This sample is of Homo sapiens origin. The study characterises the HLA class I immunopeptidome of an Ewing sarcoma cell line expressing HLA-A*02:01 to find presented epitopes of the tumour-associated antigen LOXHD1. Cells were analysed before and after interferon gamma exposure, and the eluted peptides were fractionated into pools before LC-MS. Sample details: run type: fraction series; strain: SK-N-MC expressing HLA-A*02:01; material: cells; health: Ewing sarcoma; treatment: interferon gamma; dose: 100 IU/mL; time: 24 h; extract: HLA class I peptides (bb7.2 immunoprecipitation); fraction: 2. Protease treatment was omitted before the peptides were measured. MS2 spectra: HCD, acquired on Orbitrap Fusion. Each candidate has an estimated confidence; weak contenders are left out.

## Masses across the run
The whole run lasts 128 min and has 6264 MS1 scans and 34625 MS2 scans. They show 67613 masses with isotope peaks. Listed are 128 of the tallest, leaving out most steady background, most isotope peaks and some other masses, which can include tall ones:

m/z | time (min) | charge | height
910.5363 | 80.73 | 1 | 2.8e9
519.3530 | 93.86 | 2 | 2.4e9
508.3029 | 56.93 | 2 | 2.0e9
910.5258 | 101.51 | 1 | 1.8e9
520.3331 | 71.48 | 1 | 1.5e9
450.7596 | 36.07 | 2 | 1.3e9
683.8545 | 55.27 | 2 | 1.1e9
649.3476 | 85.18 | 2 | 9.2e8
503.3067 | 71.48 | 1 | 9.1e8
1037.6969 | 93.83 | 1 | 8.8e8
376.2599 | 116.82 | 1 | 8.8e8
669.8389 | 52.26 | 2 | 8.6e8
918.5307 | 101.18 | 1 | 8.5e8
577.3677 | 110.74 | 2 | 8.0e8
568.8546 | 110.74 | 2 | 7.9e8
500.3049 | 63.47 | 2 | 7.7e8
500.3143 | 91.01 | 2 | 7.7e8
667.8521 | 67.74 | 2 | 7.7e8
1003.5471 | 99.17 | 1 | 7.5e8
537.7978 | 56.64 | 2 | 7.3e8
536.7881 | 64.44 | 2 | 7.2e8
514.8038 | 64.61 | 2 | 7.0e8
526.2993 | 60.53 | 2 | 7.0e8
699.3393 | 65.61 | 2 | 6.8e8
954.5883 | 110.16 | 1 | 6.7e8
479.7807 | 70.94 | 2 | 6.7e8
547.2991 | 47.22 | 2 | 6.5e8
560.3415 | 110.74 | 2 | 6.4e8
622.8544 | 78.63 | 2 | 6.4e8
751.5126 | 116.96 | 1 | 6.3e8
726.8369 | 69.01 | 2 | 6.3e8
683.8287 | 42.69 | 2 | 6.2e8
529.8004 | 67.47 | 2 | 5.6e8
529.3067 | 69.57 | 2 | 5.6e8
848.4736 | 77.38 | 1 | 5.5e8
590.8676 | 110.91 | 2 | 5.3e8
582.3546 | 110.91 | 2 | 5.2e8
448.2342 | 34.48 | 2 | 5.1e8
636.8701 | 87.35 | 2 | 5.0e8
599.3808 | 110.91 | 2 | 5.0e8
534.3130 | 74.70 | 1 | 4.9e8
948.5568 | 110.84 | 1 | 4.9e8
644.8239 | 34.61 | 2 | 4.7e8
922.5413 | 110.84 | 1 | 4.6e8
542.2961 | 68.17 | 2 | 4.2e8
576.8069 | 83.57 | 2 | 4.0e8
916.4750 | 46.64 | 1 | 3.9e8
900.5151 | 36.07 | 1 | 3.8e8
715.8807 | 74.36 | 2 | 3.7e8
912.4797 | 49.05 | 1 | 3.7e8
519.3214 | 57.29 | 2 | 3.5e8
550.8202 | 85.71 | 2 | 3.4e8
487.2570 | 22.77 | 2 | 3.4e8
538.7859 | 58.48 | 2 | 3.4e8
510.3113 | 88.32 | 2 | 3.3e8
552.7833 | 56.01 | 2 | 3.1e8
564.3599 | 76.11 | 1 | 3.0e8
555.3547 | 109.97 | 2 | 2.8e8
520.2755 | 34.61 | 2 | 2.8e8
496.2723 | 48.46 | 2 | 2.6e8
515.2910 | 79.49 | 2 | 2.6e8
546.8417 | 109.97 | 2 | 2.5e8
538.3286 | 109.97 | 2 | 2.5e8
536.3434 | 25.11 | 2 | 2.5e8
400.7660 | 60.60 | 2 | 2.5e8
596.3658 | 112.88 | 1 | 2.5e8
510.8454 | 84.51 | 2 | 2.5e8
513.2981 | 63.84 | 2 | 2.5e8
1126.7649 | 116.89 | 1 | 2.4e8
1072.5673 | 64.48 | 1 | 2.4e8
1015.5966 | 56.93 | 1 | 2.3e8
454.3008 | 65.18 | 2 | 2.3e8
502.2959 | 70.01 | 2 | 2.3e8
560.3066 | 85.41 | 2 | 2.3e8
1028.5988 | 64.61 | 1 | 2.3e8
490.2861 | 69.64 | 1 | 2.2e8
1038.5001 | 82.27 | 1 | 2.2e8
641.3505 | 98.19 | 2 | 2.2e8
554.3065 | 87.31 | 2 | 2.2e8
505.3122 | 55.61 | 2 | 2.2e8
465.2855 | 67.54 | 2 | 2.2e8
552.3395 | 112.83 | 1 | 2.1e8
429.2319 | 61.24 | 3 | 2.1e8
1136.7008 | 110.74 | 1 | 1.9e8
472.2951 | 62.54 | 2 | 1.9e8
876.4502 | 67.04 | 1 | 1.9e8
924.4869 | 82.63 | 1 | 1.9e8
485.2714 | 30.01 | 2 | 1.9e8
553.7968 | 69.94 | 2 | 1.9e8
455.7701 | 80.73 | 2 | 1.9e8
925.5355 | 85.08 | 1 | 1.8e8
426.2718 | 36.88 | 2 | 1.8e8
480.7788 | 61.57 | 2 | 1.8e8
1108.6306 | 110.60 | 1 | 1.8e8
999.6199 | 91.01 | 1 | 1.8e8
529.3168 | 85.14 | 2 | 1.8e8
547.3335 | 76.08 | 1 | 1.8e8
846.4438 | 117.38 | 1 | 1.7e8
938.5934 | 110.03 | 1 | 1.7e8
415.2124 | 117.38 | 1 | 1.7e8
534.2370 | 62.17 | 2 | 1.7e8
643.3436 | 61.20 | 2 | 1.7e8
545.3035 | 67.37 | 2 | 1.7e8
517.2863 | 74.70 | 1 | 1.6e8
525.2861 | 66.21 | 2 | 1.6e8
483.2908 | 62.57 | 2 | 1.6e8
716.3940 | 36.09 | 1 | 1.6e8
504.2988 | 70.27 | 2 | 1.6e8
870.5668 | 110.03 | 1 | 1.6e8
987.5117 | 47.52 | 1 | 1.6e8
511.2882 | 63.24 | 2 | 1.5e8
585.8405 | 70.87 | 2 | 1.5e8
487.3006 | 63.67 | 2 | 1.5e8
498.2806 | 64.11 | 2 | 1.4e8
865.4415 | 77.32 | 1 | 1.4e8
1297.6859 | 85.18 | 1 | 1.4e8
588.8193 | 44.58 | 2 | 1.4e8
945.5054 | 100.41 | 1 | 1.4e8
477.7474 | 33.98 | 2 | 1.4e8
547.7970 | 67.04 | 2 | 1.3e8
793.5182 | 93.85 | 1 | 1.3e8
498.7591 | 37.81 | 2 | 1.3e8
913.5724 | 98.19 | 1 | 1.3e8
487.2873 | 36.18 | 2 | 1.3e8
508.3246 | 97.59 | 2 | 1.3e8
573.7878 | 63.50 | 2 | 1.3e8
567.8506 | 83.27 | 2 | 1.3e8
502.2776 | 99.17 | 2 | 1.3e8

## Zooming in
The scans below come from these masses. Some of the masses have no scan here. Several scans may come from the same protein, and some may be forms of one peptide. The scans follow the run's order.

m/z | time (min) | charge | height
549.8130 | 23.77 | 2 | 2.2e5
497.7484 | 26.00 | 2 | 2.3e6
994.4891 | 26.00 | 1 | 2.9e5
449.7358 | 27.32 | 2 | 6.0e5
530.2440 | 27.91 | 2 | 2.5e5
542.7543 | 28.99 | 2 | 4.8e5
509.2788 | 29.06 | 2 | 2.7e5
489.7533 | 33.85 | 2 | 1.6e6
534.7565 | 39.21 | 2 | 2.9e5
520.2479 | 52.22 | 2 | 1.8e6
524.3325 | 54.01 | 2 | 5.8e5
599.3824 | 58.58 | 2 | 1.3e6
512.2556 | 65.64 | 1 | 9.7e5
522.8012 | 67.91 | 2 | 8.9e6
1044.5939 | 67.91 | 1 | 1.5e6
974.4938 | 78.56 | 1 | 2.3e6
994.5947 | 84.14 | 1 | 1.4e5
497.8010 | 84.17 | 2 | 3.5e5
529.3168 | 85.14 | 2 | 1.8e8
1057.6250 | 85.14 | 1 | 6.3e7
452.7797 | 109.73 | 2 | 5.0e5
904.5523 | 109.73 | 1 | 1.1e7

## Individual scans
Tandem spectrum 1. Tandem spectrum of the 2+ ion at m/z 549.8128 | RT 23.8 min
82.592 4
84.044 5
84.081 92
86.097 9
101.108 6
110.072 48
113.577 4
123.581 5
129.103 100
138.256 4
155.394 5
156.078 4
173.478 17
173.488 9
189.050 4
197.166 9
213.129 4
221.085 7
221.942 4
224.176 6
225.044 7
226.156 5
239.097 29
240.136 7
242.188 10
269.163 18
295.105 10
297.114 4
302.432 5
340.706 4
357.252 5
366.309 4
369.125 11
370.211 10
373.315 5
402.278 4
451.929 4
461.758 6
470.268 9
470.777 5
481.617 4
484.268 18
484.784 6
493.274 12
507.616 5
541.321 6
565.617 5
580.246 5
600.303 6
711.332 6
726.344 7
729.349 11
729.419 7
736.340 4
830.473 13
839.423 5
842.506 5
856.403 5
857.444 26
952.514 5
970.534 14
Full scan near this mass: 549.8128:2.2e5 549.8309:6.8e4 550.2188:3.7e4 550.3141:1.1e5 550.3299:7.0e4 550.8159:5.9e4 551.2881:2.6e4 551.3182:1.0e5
Putative peptide: KLKETETHL
Est. probability: 99%
Peak labels:
84.081	Imm-K-NH3
110.072	Imm-H
857.444	y7+
484.268	b8++
269.163	y2+
970.534	y8+
830.473	b7+
729.349	y6+
242.188	b2+
370.211	y3+
86.097	Imm-L/I
729.419	b6+
600.303	y5+
711.332	y6-H2O+
224.176	b2-H2O+
101.108	a1+
84.044	Imm-E-H2O
952.514	y8-H2O+

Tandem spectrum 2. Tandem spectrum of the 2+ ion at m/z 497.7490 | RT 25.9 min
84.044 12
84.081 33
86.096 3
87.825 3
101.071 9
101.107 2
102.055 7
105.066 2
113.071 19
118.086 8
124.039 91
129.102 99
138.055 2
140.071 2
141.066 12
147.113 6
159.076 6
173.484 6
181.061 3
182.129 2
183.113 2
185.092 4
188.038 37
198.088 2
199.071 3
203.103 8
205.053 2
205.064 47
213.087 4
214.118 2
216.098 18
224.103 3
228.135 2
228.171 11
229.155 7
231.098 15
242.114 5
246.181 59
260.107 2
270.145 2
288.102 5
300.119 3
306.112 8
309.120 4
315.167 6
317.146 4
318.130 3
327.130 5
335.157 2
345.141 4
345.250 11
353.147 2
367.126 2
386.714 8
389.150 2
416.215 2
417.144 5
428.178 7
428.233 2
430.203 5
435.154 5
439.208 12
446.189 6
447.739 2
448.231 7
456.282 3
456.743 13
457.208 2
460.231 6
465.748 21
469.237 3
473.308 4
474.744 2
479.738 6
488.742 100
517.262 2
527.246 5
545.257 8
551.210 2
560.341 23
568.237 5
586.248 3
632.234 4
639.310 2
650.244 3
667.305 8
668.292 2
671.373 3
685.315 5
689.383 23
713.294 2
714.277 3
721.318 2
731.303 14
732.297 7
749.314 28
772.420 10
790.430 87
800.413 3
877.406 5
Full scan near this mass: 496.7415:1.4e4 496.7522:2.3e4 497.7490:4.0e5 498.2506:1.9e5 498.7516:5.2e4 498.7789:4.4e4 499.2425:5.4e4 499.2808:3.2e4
Putative peptide: GM[Oxidation]TESQVKV
Est. probability: 99%
Peak labels:
488.742	prec-H2O++
790.430	y7+
246.181	y2+
205.064	b2+
84.081	Imm-K-NH3
749.314	b7+
560.341	y5+
689.383	y6+
465.748	prec-CH4SO++
216.098	internal-SQ
231.098	internal-TE
731.303	b7-H2O+
141.066	b2-CH4SO+
439.208	b8++
84.044	Imm-E-H2O
228.171	y2-H2O+
345.250	y3+
772.420	y7-H2O+
101.071	Imm-Q
306.112	b3+
203.103	internal-TE-CO
118.086	y1+
386.714	y7-H2O++
229.155	y2-NH3+
102.055	Imm-E
446.189	internal-TESQ
315.167	internal-SQV
460.231	y8-H2O++
242.114	b3-CH4SO+
327.130	internal-ESQ-H2O
435.154	b4+
685.315	b7-CH4SO+
288.102	b3-H2O+
877.406	b8+
417.144	b4-H2O+
430.203	b8-H2O++
213.087	internal-TE-H2O
632.234	b6-H2O+
473.308	y4+
345.141	internal-ESQ
650.244	b6+
300.119	internal-TES-H2O
318.130	internal-TES
456.282	y4-NH3+
469.237	y8++
586.248	b6-CH4SO+
671.373	y6-H2O+
198.088	internal-SQ-H2O
228.135	internal-QV
101.107	Imm-K
721.318	a7+

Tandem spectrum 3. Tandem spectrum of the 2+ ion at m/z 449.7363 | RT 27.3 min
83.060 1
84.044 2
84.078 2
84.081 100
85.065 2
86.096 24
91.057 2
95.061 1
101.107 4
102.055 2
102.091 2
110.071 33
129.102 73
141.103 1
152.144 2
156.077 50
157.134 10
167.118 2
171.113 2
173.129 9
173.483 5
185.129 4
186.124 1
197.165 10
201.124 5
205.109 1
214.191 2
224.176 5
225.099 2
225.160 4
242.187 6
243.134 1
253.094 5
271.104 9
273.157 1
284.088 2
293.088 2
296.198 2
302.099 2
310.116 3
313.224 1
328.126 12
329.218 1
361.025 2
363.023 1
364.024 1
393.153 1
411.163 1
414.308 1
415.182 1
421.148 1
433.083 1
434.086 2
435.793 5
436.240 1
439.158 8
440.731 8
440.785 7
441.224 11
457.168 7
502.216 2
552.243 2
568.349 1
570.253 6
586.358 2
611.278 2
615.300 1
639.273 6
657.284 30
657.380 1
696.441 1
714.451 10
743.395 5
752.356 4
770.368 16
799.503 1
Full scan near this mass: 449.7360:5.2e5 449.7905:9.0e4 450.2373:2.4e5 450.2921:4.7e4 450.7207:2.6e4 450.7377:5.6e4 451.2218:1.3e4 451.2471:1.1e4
Putative peptide: KLSLEGDH
Est. probability: 99%
Peak labels:
84.081	Imm-K-NH3
156.077	y1+
110.071	Imm-H
657.284	y6+
86.096	Imm-L/I
770.368	y7+
328.126	y3+
441.224	prec-NH3++
271.104	y2+
173.129	internal-LS-CO
439.158	y4-H2O+
440.731	prec-H2O++
457.168	y4+
570.253	y5+
639.273	y6-H2O+
242.187	b2+
743.395	b7+
201.124	internal-LS
253.094	y2-H2O+
224.176	b2-H2O+
101.107	a1+
752.356	y7-H2O+
225.160	b2-NH3+
310.116	y3-H2O+
102.055	Imm-E
84.044	Imm-E-H2O
214.191	a2+
284.088	internal-EGD-H2O
552.243	y5-H2O+
302.099	internal-EGD
329.218	b3+
415.182	internal-LEGD
243.134	internal-LE

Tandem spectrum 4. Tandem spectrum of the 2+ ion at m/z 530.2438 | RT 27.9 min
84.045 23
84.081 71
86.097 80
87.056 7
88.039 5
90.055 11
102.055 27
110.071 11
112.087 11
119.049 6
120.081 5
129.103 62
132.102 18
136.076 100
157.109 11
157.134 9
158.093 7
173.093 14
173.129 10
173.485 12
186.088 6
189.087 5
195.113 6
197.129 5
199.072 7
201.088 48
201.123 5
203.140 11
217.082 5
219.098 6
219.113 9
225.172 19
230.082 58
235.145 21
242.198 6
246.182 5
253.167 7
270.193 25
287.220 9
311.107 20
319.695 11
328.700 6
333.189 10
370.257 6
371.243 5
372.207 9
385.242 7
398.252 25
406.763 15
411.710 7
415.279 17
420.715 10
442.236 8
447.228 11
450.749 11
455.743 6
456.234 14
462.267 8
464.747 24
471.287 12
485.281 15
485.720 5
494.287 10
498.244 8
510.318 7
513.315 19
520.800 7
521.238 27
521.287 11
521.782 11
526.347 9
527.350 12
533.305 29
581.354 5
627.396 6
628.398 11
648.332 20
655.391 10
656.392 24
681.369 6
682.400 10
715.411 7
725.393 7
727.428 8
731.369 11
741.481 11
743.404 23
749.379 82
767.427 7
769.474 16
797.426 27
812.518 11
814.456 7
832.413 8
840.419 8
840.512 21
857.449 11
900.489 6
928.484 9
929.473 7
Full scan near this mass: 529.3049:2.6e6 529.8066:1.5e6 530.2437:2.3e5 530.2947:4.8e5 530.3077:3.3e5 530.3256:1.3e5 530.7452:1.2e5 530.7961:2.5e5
Putative peptide: YM[Oxidation]TDSISRA
Est. probability: 99%
Peak labels:
136.076	Imm-Y
749.379	y7+
86.097	Imm-L/I
533.305	y5+
521.238	prec-H2O++
311.107	b2+
648.332	y6+
90.055	y1+
112.087	Imm-R-NH3
731.369	y7-H2O+
333.189	y3+
498.244	prec-CH4SO++
832.413	y8-CH4SO+
485.720	b8++
88.039	Imm-D
Likely interfering peptide: YVDTAVRHV/2 at m/z 530.29, with y4+ 510.318, y5+ 581.354, y6+ 682.400, y7+ 797.426

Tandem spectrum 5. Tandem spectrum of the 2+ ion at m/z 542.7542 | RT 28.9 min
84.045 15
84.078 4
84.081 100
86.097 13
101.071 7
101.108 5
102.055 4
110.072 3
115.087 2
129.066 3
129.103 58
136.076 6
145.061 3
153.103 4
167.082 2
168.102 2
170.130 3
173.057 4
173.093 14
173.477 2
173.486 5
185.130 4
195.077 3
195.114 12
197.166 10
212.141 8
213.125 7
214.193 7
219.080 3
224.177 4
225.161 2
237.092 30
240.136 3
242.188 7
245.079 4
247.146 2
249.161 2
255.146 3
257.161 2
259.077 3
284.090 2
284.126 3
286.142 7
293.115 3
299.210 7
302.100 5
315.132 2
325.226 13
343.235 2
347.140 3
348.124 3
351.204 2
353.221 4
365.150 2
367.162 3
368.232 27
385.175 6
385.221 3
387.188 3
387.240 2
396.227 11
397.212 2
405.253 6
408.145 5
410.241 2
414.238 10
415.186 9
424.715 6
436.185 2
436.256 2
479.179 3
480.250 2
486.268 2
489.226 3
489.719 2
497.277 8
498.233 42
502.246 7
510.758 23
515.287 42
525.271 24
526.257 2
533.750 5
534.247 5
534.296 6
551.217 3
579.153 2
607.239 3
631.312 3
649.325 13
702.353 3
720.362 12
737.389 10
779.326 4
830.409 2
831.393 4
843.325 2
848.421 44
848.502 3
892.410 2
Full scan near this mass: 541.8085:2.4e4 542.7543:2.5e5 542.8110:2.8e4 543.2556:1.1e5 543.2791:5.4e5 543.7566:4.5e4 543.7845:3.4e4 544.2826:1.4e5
Putative peptide: KLYEDAQM[Oxidation]A
Est. probability: 99%
Peak labels:
84.081	Imm-K-NH3
848.421	b7+
498.233	b8++
237.092	y2+
510.758	prec-CH4SO++
84.045	Imm-E-H2O
173.093	y2-CH4SO+
86.097	Imm-L/I
649.325	b5+
720.362	b6+
101.071	Imm-Q
242.188	b2+
214.193	a2+
136.076	Imm-Y
405.253	b3+
424.715	b7++
534.296	b4+
408.145	internal-YED
101.108	a1+
534.247	prec-NH3++
533.750	prec-H2O++
779.326	y7-CH4SO+
224.177	b2-H2O+
102.055	Imm-E
831.393	b7-NH3+
551.217	y5+
702.353	b6-H2O+
479.179	internal-YEDA
489.226	b8-H2O++
631.312	b5-H2O+
348.124	y3-NH3+
219.080	y2-H2O+
347.140	y3-H2O+
843.325	y7+
365.150	y3+
830.409	b7-H2O+
489.719	b8-NH3++
892.410	y8-CH4SO+
315.132	internal-DAQ
436.185	y4+
225.161	b2-NH3+
387.240	b3-H2O+

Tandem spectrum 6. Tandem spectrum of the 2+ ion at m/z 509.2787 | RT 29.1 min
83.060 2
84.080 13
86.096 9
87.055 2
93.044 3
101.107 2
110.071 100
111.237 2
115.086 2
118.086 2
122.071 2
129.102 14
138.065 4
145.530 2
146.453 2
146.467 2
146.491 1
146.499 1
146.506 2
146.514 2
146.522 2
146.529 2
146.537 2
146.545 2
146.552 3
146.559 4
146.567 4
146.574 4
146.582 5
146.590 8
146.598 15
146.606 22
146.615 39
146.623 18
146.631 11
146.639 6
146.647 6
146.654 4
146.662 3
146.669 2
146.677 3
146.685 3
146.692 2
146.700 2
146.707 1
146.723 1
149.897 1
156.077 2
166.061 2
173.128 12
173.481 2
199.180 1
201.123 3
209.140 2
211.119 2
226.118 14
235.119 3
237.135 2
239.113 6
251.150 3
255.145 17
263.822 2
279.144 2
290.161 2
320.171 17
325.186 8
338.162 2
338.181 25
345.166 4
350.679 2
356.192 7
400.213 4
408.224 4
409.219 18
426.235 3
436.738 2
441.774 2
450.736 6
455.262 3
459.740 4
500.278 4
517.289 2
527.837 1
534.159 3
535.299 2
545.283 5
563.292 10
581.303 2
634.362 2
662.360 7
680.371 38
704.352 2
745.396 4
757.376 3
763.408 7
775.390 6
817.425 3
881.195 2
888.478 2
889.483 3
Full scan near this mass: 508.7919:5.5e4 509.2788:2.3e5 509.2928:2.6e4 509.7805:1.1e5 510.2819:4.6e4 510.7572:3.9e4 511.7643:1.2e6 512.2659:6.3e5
Putative peptide: SLHPQVTHV
Est. probability: 99%
Peak labels:
110.071	Imm-H
680.371	y6+
338.181	b3+
409.219	y7++
255.145	y2+
320.171	b3-H2O+
226.118	internal-PQ
173.128	a2+
563.292	b5+
86.096	Imm-L/I
325.186	internal-PQV
662.360	b6+
356.192	y3+
763.408	b7+
239.113	internal-TH
450.736	b8++
545.283	b5-H2O+
745.396	b7-H2O+
400.213	y7-H2O++
235.119	internal-HP
426.235	internal-PQVT
201.123	b2+
455.262	y4+
251.150	internal-LH
817.425	y7+
535.299	a5+
118.086	y1+
237.135	y2-H2O+
634.362	a6+
211.119	internal-TH-CO

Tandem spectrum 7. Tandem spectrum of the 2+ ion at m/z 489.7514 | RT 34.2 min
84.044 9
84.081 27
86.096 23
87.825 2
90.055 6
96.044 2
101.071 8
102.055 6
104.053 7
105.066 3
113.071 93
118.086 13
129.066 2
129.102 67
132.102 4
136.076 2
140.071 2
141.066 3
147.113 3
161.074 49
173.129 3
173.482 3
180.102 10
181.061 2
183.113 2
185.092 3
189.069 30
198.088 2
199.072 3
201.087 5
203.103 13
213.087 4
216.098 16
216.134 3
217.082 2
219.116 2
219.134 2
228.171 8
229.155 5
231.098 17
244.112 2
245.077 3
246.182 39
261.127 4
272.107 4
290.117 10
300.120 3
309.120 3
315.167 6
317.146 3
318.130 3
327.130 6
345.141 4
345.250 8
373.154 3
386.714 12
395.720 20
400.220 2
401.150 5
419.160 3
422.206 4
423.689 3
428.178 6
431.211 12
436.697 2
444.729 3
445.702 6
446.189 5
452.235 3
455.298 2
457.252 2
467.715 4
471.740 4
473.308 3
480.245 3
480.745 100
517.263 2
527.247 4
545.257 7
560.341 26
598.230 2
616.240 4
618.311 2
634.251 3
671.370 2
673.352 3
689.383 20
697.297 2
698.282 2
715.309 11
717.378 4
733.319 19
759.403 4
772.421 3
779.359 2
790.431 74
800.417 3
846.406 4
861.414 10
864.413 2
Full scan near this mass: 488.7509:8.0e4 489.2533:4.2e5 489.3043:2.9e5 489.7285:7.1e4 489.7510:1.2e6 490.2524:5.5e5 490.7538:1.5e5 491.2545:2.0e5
Compared with scan 2, the neutral mass is about 16.00 Da lighter. Recurring here: scan 2's y1+, y2+, y3+, y4+, y5+, y6+ and y7+. Moved by the same mass: that scan's b2+ to 189.069, b3+ to 290.117, b4+ to 419.160, b6+ to 634.251, b7+ to 733.319.
Putative peptide: GMTESQVKV
Est. probability: 99%
Peak labels:
480.745	prec-H2O++
790.431	y7+
161.074	a2+
246.182	y2+
189.069	b2+
84.081	Imm-K-NH3
560.341	y5+
689.383	y6+
395.720	y7++
733.319	b7+
231.098	internal-TE
216.098	internal-SQ
118.086	y1+
203.103	internal-TE-CO
386.714	y7-H2O++
431.211	b8++
715.309	b7-H2O+
290.117	b3+
861.414	b8+
84.044	Imm-E-H2O
345.250	y3+
228.171	y2-H2O+
101.071	Imm-Q
104.053	Imm-M
102.055	Imm-E
327.130	internal-ESQ-H2O
315.167	internal-SQV
229.155	y2-NH3+
446.189	internal-TESQ
401.150	b4-H2O+
272.107	b3-H2O+
422.206	b8-H2O++
213.087	internal-TE-H2O
616.240	b6-H2O+
345.141	internal-ESQ
419.160	b4+
772.421	y7-H2O+
318.130	internal-TES
634.251	b6+
473.308	y4+
199.072	internal-ES-H2O
452.235	y8-H2O++
300.120	internal-TES-H2O
198.088	internal-SQ-H2O
671.370	y6-H2O+
217.082	internal-ES
455.298	y4-H2O+
Likely interfering peptide: IM[Oxidation]VKGVDEA/2 at m/z 489.25, with y1+ 90.055, b2+ 261.127, y6+ 618.311, y7+ 717.378, b7+ 759.403, y8+ 864.413

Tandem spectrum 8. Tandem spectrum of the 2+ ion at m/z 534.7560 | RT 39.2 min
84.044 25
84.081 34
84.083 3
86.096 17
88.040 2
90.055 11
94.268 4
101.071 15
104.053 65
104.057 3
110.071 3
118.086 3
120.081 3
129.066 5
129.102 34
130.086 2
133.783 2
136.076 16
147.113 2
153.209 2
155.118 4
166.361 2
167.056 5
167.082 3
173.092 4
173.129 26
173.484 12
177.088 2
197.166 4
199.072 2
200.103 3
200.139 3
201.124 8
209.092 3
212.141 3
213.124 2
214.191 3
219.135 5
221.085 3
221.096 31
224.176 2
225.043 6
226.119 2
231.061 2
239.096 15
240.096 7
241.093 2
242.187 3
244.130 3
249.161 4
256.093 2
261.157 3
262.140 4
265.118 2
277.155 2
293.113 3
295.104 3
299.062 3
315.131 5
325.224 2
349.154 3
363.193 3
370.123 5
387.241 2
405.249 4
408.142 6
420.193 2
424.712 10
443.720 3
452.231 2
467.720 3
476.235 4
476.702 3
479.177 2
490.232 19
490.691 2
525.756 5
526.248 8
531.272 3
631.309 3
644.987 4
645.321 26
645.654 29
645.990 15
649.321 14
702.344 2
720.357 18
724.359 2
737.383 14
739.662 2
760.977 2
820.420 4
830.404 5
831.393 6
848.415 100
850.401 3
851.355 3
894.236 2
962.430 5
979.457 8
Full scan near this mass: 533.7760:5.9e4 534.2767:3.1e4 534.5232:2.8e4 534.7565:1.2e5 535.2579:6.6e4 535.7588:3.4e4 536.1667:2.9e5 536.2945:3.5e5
Relative to scan 5, the neutral mass is about 16.00 Da lighter. Recurring here: that scan's b2+, b3+, b5+, b6+, b7+ and b7++. Moved by the same mass, divided by the ion's charge: that scan's b8++ to 490.232, y2+ to 221.096, y3+ to 349.154, y4+ to 420.193.
Putative peptide: KLYEDAQMA
Est. probability: 99%
Peak labels:
848.415	b7+
104.053	Imm-M
84.081	Imm-K-NH3
221.096	y2+
84.044	Imm-E-H2O
490.232	b8++
720.357	b6+
86.096	Imm-L/I
136.076	Imm-Y
101.071	Imm-Q
649.321	b5+
90.055	y1+
424.712	b7++
526.248	prec-NH3++
979.457	b8+
408.142	internal-YED
831.393	b7-NH3+
830.404	b7-H2O+
525.756	prec-H2O++
962.430	b8-NH3+
315.131	internal-DAQ
820.420	a7+
405.249	b3+
249.161	internal-LY-CO
631.309	b5-H2O+
293.113	internal-YE
200.103	internal-AQ
349.154	y3+
214.191	a2+
242.187	b2+
702.344	b6-H2O+
265.118	internal-YE-CO
479.177	internal-YEDA
420.193	y4+
224.176	b2-H2O+
387.241	b3-H2O+
277.155	internal-LY
88.040	Imm-D

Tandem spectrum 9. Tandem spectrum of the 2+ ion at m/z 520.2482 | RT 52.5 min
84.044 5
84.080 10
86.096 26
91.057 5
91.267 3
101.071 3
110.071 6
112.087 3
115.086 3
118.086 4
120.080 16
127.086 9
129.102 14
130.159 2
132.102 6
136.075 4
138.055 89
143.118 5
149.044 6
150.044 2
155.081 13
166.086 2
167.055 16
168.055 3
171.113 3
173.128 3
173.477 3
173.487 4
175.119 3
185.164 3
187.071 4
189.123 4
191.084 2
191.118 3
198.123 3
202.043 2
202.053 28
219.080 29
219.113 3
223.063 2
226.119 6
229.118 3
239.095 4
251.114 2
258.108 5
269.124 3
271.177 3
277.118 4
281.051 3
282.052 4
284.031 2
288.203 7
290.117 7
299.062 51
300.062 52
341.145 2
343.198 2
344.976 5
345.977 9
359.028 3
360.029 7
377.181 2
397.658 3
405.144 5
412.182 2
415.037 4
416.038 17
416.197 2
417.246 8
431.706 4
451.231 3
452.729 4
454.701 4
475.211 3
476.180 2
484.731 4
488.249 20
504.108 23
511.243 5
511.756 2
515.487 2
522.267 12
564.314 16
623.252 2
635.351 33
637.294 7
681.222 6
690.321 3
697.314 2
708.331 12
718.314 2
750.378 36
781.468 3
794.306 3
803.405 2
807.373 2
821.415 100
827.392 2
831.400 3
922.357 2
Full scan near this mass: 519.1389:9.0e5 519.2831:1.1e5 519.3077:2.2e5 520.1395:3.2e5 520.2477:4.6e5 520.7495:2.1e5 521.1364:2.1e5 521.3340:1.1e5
Putative peptide: AM[Oxidation]ADAFERL
Est. probability: 99%
Peak labels:
821.415	y7+
750.378	y6+
635.351	y5+
219.080	b2+
86.096	Imm-L/I
488.249	prec-CH4SO++
120.080	Imm-F
564.314	y4+
155.081	b2-CH4SO+
417.246	y3+
290.117	b3+
288.203	y2+
132.102	y1+
226.119	b3-CH4SO+
511.243	prec-H2O++
405.144	b4+
84.044	Imm-E-H2O
258.108	internal-ADA
454.701	b8++
484.731	y8++
452.729	y8-CH4SO++
271.177	y2-NH3+
112.087	Imm-R-NH3
476.180	b5+
341.145	b4-CH4SO+
803.405	y7-H2O+
412.182	b5-CH4SO+
191.084	a2+
623.252	b6+

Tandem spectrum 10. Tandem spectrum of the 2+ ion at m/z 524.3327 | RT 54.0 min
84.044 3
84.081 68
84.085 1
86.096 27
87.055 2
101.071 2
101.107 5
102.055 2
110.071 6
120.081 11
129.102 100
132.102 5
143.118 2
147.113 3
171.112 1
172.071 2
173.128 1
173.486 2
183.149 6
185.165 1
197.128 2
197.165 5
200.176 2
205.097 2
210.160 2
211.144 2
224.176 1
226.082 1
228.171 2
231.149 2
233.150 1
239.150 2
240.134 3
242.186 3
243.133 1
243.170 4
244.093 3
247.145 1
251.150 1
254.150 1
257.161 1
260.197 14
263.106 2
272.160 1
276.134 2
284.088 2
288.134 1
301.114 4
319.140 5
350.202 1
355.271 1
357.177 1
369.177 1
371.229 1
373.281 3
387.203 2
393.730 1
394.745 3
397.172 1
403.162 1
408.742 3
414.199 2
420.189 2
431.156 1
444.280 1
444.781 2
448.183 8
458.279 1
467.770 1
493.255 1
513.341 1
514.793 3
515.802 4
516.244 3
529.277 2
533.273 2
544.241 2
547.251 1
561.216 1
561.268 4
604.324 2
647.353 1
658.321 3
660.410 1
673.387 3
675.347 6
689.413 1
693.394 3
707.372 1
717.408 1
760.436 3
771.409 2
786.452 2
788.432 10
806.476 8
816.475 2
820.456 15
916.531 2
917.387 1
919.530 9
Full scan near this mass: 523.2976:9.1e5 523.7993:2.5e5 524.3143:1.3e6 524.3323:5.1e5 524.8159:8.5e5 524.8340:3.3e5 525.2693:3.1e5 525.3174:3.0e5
Putative peptide: KILGTFQKL
Est. probability: 99%
Peak labels:
84.081	Imm-K-NH3
86.096	Imm-L/I
260.197	y2+
120.081	Imm-F
806.476	y7+
101.107	a1+
132.102	y1+
243.170	y2-NH3+
242.186	b2+
693.394	y6+
84.044	Imm-Q-NH3
101.071	Imm-Q
660.410	b6+
224.176	b2-H2O+
371.229	y3-NH3+
355.271	b3+
513.341	b5+
Likely interfering peptide: KVFGNEIKL/2 at m/z 524.31, with b2+ 228.171, y3+ 373.281, y6+ 673.387, b6+ 675.347, b7+ 788.432, y7+ 820.456, b8+ 916.531, y8+ 919.530

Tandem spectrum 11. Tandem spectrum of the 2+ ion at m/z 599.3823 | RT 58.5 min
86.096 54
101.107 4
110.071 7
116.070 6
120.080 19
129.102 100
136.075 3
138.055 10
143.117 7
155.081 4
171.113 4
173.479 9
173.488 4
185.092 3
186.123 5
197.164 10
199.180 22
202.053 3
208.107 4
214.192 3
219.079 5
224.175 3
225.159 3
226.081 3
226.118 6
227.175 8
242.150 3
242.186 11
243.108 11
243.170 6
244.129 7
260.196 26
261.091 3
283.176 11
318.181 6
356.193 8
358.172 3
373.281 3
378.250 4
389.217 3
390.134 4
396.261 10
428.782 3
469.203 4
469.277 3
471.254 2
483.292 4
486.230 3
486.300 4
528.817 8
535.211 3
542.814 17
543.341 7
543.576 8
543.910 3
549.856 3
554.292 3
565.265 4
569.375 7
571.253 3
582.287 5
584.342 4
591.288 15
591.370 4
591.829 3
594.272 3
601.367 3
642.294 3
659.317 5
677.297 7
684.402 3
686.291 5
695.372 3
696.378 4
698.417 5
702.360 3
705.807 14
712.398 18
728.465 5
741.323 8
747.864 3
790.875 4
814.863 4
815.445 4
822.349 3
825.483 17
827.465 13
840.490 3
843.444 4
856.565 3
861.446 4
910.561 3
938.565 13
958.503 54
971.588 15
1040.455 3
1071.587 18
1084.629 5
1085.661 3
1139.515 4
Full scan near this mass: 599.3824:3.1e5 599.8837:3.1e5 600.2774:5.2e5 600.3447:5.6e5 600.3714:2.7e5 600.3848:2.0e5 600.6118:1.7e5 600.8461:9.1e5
Putative peptide: ILDKNQIIKL
Est. probability: 99%
Peak labels:
86.096	Imm-L/I
260.196	y2+
199.180	a2+
712.398	b6+
825.483	b7+
971.588	y8+
938.565	b8+
242.186	y2-H2O+
227.175	b2+
356.193	internal-NQI
243.170	y2-NH3+
728.465	y6+
584.342	b5+
101.107	Imm-K
486.300	y8++
695.372	b6-NH3+
684.402	a6+
373.281	y3+
856.565	y7+
469.277	internal-NQII
358.172	internal-DKN
486.230	internal-DKNQ
428.782	y7++
471.254	internal-LDKN

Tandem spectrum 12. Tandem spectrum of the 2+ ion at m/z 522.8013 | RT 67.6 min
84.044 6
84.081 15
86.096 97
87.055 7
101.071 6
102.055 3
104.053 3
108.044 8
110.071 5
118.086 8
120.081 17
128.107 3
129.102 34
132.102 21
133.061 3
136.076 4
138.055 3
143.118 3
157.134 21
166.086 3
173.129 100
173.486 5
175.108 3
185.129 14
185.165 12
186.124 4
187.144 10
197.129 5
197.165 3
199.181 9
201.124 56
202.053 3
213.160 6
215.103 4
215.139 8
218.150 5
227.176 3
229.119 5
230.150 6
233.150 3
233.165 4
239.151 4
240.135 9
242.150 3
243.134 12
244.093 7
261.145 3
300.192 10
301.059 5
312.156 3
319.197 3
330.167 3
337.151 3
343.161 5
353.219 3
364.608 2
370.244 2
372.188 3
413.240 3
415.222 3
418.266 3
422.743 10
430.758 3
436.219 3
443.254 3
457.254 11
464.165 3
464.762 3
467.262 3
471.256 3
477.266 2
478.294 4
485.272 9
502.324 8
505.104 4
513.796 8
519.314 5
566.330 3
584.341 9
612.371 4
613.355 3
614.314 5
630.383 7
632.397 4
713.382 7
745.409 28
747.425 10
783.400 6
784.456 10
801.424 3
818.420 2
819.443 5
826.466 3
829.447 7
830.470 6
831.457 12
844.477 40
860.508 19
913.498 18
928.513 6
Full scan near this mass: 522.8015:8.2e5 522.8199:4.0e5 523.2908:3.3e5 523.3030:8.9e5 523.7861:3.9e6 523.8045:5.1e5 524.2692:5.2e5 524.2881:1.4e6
Putative peptide: SLVDQKLEL
Est. probability: 99%
Peak labels:
173.129	a2+
86.096	Imm-L/I
201.124	b2+
844.477	y7+
745.409	y6+
132.102	y1+
913.498	b8+
84.081	Imm-K-NH3
185.165	internal-LV-CO
243.134	y2-H2O+
457.254	b8++
784.456	b7+
422.743	y7++
300.192	b3+
485.272	internal-DQKL
513.796	prec-H2O++
502.324	y4+
630.383	y5+
244.093	internal-DQ
213.160	internal-LV
101.071	Imm-Q
84.044	Imm-E-H2O
343.161	internal-VDQ
215.103	internal-VD
612.371	y5-H2O+
261.145	y2+
372.188	internal-DQK
826.466	y7-H2O+
613.355	y5-NH3+
471.256	internal-VDQK
415.222	b4+
102.055	Imm-E
370.244	internal-QKL

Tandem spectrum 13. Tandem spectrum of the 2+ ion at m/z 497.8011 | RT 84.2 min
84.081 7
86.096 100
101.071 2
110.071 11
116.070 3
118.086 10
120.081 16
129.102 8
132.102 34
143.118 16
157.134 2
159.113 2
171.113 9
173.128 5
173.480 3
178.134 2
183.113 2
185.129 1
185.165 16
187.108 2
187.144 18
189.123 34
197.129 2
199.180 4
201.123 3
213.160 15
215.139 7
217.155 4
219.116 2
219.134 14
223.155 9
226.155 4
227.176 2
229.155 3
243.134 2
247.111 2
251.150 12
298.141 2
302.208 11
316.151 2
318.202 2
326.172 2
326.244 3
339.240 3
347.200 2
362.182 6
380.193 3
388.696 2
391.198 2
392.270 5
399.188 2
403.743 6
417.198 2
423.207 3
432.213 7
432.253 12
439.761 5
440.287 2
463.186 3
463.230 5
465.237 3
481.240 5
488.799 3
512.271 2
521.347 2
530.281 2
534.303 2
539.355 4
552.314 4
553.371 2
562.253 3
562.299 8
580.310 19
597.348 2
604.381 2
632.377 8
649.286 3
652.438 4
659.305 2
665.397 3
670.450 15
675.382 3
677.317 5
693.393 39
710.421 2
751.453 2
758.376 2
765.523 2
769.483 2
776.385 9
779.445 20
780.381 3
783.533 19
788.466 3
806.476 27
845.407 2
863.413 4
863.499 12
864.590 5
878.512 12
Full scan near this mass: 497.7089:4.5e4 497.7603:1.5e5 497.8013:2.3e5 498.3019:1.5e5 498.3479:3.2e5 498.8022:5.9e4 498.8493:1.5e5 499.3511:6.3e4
Putative peptide: HLETVILGL
Est. probability: 99%
Peak labels:
86.096	Imm-L/I
693.393	b6+
132.102	y1+
189.123	y2+
806.476	b7+
580.310	b5+
185.165	internal-VI-CO
213.160	internal-VI
863.499	b8+
251.150	b2+
432.253	b8++
110.071	Imm-H
302.208	y3+
223.155	a2+
171.113	y2-H2O+
562.299	b5-H2O+
403.743	b7++
362.182	b3-H2O+
481.240	b4+
463.230	b4-H2O+
173.128	internal-TV-CO
199.180	internal-IL-CO
552.314	a5+
665.397	a6+
675.382	b6-H2O+
201.123	internal-TV
326.244	internal-VIL
788.466	b7-H2O+
380.193	b3+
488.799	prec-H2O++
347.200	b6++
227.176	internal-IL
183.113	internal-TV-H2O
243.134	internal-LE
Likely interfering peptide: TLSDIM[Oxidation]VSL/2 at m/z 497.76, with b2+ 215.139, y2+ 219.134, y3+ 318.202, b4+ 417.198, y4+ 465.237, b5+ 530.281, b6+ 677.317, b7+ 776.385, y7+ 780.381, b8+ 863.413

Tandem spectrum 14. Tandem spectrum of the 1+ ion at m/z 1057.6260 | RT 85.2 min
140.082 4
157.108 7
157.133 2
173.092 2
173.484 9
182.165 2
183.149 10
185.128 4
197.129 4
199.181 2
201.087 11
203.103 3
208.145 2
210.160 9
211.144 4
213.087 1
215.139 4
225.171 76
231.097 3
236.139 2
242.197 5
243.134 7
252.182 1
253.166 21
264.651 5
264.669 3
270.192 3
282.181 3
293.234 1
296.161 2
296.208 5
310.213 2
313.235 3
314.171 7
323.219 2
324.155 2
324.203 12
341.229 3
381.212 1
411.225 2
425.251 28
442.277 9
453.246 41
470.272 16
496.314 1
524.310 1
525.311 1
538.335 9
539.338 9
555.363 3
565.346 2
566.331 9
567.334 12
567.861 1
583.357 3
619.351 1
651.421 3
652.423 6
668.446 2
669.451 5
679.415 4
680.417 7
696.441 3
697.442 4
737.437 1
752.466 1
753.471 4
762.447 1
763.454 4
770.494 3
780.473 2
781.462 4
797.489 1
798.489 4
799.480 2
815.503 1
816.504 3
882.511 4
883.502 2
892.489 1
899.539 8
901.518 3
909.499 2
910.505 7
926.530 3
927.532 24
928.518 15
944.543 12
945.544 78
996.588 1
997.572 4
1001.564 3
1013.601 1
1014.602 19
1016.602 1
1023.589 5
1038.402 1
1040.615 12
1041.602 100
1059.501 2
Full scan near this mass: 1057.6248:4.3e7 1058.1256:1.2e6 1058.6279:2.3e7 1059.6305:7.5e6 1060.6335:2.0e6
Putative peptide: RIAELLTEL
Est. probability: 99%
Peak labels:
453.246	b4-NH3+
470.272	b4+
442.277	a4+
566.331	b5-NH3+
243.134	y2-H2O+
242.197	a2+
679.415	b6-NH3+
341.229	b3+
583.357	b5+
313.235	a3+
901.518	y8+
270.192	b2+
555.363	a5+
696.441	b6+
926.530	b8+
668.446	a6+
565.346	b5-H2O+
909.499	b8-NH3+
797.489	b7+

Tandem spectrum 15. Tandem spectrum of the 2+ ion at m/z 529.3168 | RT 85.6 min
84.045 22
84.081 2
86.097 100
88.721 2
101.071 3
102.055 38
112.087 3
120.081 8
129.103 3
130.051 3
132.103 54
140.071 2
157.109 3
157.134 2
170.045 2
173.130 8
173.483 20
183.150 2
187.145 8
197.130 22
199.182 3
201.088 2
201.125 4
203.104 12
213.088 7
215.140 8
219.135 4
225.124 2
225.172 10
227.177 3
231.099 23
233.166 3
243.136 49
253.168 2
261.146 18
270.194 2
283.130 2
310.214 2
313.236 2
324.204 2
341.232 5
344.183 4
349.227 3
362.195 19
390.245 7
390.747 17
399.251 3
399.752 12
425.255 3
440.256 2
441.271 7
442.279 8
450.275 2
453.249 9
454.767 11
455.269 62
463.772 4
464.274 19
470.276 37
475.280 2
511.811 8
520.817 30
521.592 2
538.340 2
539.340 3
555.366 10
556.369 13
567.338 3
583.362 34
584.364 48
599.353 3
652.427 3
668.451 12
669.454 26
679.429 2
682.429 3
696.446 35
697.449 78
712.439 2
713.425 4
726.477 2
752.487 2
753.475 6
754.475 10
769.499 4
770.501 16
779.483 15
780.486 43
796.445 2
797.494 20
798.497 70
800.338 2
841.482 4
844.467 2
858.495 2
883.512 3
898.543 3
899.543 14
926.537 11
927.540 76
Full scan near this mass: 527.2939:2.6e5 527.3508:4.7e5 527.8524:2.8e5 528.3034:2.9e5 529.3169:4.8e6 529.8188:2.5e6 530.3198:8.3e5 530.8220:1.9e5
Same neutral mass as scan 14, in a different charge state and at about the same time. The peaks in common include scan 14's b2+, b3+, b4+, b5+, b6+, b7+ and b8+.
Putative peptide: RIAELLTEL
Est. probability: 99%
Peak labels:
86.097	Imm-L/I
132.103	y1+
243.136	y2-H2O+
102.055	Imm-E
470.276	b4+
696.446	b6+
583.362	b5+
84.045	Imm-E-H2O
797.494	b7+
362.195	y3+
261.146	y2+
779.483	b7-H2O+
668.451	a6+
454.767	b8-H2O++
926.537	b8+
555.366	a5+
453.249	b4-NH3+
442.279	a4+
390.245	b7-H2O++
341.232	b3+
769.499	a7+
463.772	b8++
344.183	y3-H2O+
112.087	Imm-R-NH3
883.512	y8-H2O+
399.251	b7++
898.543	a8+
253.168	b2-NH3+
475.280	y4+
270.194	b2+
313.236	a3+
324.204	b3-NH3+

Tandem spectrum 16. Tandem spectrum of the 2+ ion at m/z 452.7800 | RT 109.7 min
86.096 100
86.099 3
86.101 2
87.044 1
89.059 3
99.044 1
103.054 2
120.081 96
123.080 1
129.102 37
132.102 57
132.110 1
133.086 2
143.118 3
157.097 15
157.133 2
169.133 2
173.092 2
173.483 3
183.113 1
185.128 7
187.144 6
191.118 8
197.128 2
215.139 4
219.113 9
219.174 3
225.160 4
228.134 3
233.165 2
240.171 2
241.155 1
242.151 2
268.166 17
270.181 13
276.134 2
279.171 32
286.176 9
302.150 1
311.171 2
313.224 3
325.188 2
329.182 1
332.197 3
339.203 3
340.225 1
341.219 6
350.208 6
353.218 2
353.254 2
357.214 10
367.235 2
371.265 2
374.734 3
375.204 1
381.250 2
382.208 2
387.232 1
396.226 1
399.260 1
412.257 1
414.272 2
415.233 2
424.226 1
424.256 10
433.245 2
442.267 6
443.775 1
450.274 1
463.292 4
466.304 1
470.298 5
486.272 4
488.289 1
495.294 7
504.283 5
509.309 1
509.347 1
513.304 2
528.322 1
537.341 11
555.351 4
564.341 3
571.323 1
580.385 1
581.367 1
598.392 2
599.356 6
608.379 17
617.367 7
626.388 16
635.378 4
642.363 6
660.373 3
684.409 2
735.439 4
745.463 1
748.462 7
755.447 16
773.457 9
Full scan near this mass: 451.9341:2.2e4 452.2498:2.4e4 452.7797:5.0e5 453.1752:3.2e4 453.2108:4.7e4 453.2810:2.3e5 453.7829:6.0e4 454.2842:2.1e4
Putative peptide: GVIATIAFL
Est. probability: 99%
Peak labels:
86.096	Imm-L/I
120.081	Imm-F
132.102	y1+
129.102	a2+
279.171	y2+
268.166	internal-IAT-H2O
608.379	b7-H2O+
626.388	b7+
755.447	b8-H2O+
157.097	b2+
270.181	b3+
537.341	b6-H2O+
357.214	internal-ATIA
424.256	b5-H2O+
286.176	internal-IAT
773.457	b8+
219.113	internal-AF
191.118	internal-AF-CO
617.367	y6-H2O+
748.462	y7+
185.128	internal-IA
341.219	b4+
187.144	internal-TI-CO
442.267	b5+
350.208	y3+
463.292	y4+
215.139	internal-TI
555.351	b6+
635.378	y6+
564.341	y5+
332.197	y3-H2O+
313.224	a4+
173.092	internal-AT
157.133	internal-IA-CO
433.245	internal-TIAF
197.128	internal-TI-H2O
414.272	a5+
598.392	a7+
399.260	internal-IATI
443.775	prec-H2O++
745.463	a8+

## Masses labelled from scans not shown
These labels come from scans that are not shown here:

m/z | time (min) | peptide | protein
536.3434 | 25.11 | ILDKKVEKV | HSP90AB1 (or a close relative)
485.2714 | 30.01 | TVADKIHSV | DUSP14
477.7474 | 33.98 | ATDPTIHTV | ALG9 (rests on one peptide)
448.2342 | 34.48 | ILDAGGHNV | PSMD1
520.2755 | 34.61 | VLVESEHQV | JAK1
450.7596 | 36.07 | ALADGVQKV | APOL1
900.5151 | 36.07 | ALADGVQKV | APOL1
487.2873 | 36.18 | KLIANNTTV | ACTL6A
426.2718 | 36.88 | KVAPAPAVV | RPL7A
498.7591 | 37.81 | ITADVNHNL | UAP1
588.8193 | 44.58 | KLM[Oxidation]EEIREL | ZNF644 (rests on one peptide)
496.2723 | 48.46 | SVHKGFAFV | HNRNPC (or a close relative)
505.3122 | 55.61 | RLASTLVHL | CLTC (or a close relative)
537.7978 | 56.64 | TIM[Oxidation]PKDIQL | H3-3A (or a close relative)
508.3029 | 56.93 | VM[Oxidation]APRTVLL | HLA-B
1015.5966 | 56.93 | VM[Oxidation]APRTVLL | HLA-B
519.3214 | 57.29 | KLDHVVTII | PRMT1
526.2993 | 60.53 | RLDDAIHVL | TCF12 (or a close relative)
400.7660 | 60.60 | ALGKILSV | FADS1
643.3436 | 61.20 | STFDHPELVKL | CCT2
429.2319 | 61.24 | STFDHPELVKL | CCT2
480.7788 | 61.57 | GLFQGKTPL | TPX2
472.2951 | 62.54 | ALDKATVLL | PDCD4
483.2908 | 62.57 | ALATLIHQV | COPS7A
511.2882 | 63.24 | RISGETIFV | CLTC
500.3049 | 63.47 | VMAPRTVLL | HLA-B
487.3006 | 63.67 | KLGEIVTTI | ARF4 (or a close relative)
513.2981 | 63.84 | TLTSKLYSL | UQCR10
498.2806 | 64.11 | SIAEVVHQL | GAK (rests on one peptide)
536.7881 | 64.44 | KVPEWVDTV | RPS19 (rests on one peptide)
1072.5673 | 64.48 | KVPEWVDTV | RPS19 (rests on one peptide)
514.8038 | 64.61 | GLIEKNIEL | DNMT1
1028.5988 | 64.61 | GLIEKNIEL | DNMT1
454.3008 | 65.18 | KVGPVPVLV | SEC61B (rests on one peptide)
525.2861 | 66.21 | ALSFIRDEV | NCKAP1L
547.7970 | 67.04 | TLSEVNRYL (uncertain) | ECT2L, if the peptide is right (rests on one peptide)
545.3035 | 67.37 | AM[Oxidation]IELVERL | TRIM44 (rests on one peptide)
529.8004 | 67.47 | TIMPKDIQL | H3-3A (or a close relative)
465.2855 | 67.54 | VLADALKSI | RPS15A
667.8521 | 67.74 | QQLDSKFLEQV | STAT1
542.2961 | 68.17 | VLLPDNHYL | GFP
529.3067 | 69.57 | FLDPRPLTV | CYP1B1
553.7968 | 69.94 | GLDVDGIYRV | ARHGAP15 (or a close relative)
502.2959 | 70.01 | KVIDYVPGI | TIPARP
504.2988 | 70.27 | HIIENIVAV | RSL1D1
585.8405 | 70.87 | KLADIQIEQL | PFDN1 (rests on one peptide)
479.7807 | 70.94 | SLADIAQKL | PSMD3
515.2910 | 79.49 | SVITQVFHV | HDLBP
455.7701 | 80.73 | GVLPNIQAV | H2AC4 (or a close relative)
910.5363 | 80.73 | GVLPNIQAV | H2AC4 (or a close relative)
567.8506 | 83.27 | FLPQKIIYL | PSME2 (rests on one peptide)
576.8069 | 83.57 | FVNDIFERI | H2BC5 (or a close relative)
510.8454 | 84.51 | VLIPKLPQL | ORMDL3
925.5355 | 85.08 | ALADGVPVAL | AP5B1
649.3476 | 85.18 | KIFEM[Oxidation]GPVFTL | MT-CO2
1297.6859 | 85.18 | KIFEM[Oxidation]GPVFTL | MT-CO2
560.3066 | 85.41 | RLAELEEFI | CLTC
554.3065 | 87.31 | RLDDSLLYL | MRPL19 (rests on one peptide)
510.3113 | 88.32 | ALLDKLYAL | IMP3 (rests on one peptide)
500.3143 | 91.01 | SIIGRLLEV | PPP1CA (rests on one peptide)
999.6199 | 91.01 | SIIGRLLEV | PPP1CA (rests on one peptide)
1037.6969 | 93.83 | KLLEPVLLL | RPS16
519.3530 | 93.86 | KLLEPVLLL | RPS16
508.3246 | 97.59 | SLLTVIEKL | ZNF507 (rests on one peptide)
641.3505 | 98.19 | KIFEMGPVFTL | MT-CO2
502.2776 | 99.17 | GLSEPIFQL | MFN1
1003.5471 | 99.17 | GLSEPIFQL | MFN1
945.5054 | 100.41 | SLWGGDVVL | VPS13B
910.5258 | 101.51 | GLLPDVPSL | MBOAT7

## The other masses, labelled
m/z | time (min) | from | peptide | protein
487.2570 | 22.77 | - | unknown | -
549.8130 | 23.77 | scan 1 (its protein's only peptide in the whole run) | KLKETETHL | MORC4 (rests on one peptide)
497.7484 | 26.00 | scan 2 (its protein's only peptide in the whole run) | GM[Oxidation]TESQVKV | NKX6-1 (or a close relative) (rests on one peptide)
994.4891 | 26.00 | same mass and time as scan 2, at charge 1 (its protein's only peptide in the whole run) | GM[Oxidation]TESQVKV | NKX6-1 (or a close relative) (rests on one peptide)
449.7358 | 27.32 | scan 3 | KLSLEGDH | ANXA2 (or a close relative)
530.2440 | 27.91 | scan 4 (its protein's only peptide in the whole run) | YM[Oxidation]TDSISRA | NDUFS1 (rests on one peptide)
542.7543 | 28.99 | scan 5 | KLYEDAQM[Oxidation]A | RAPGEF2 (or a close relative)
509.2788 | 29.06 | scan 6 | SLHPQVTHV | RAPGEF2
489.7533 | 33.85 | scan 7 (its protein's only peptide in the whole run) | GMTESQVKV | NKX6-1 (or a close relative) (rests on one peptide)
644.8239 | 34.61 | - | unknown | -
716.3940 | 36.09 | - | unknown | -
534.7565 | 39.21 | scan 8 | KLYEDAQMA | RAPGEF2 (or a close relative)
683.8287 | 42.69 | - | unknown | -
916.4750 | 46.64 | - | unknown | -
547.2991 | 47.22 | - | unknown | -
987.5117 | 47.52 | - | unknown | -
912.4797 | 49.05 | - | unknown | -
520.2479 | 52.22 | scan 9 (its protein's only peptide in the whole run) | AM[Oxidation]ADAFERL | ABCA7 (rests on one peptide)
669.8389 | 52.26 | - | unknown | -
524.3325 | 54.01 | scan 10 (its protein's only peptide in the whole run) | KILGTFQKL | CCDC106 (rests on one peptide)
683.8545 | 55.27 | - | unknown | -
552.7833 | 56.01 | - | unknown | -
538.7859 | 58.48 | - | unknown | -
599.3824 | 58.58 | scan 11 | ILDKNQIIKL | CEP97
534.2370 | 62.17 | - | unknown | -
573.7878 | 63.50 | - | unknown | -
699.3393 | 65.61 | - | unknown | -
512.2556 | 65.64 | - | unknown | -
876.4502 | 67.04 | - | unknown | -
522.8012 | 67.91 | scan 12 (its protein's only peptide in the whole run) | SLVDQKLEL | PI4K2A (rests on one peptide)
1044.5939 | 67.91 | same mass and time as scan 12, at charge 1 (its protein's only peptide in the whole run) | SLVDQKLEL | PI4K2A (rests on one peptide)
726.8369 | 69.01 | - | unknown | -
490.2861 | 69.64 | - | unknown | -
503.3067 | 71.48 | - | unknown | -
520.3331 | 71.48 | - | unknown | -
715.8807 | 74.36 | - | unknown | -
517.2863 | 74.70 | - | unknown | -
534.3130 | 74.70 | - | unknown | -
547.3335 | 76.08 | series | probably a PEG-type polymer or detergent, in a series with steps of C2H4O | -
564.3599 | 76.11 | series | probably a PEG-type polymer or detergent, in a series with steps of C2H4O | -
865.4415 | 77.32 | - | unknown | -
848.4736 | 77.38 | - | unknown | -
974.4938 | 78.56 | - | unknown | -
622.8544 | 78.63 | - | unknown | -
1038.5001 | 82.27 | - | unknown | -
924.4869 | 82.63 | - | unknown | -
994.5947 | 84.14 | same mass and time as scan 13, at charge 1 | HLETVILGL | ANXA2 (or a close relative)
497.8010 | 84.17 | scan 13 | HLETVILGL | ANXA2 (or a close relative)
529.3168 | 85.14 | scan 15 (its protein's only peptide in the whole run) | RIAELLTEL | SGF29 (rests on one peptide)
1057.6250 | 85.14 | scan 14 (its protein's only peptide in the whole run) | RIAELLTEL | SGF29 (rests on one peptide)
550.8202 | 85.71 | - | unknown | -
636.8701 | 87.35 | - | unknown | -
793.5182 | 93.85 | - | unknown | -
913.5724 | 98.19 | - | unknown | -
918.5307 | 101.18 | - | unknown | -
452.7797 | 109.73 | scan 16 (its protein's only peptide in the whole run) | GVIATIAFL | TMEM50A (rests on one peptide)
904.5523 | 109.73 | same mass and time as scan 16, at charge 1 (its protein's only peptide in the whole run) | GVIATIAFL | TMEM50A (rests on one peptide)
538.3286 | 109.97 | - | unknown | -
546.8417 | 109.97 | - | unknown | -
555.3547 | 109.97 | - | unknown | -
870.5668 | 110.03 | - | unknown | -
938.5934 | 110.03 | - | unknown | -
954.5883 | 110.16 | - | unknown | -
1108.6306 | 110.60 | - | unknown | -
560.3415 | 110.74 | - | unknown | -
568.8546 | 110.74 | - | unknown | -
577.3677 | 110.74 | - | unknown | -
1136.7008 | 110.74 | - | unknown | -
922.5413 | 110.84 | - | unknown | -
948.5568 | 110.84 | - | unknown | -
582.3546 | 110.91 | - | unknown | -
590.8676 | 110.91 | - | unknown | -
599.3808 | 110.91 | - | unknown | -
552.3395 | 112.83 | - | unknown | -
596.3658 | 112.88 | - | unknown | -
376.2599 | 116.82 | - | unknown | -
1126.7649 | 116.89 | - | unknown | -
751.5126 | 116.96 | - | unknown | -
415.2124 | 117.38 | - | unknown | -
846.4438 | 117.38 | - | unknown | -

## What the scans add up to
- Scans 3 and 13: 2 peptides of Annexin A2 (ANXA2, P07355). These scans cover residues 10-17 and 94-102 of its 339 residues. Each could also come from a close relative.
- Scans 5, 6 and 8: 2 peptides of Rap guanine nucleotide exchange factor 2 (RAPGEF2, Q9Y4G8). These scans cover residues 33-41 and 966-974 of its 1499 residues. 1 of the peptides could also come from a close relative.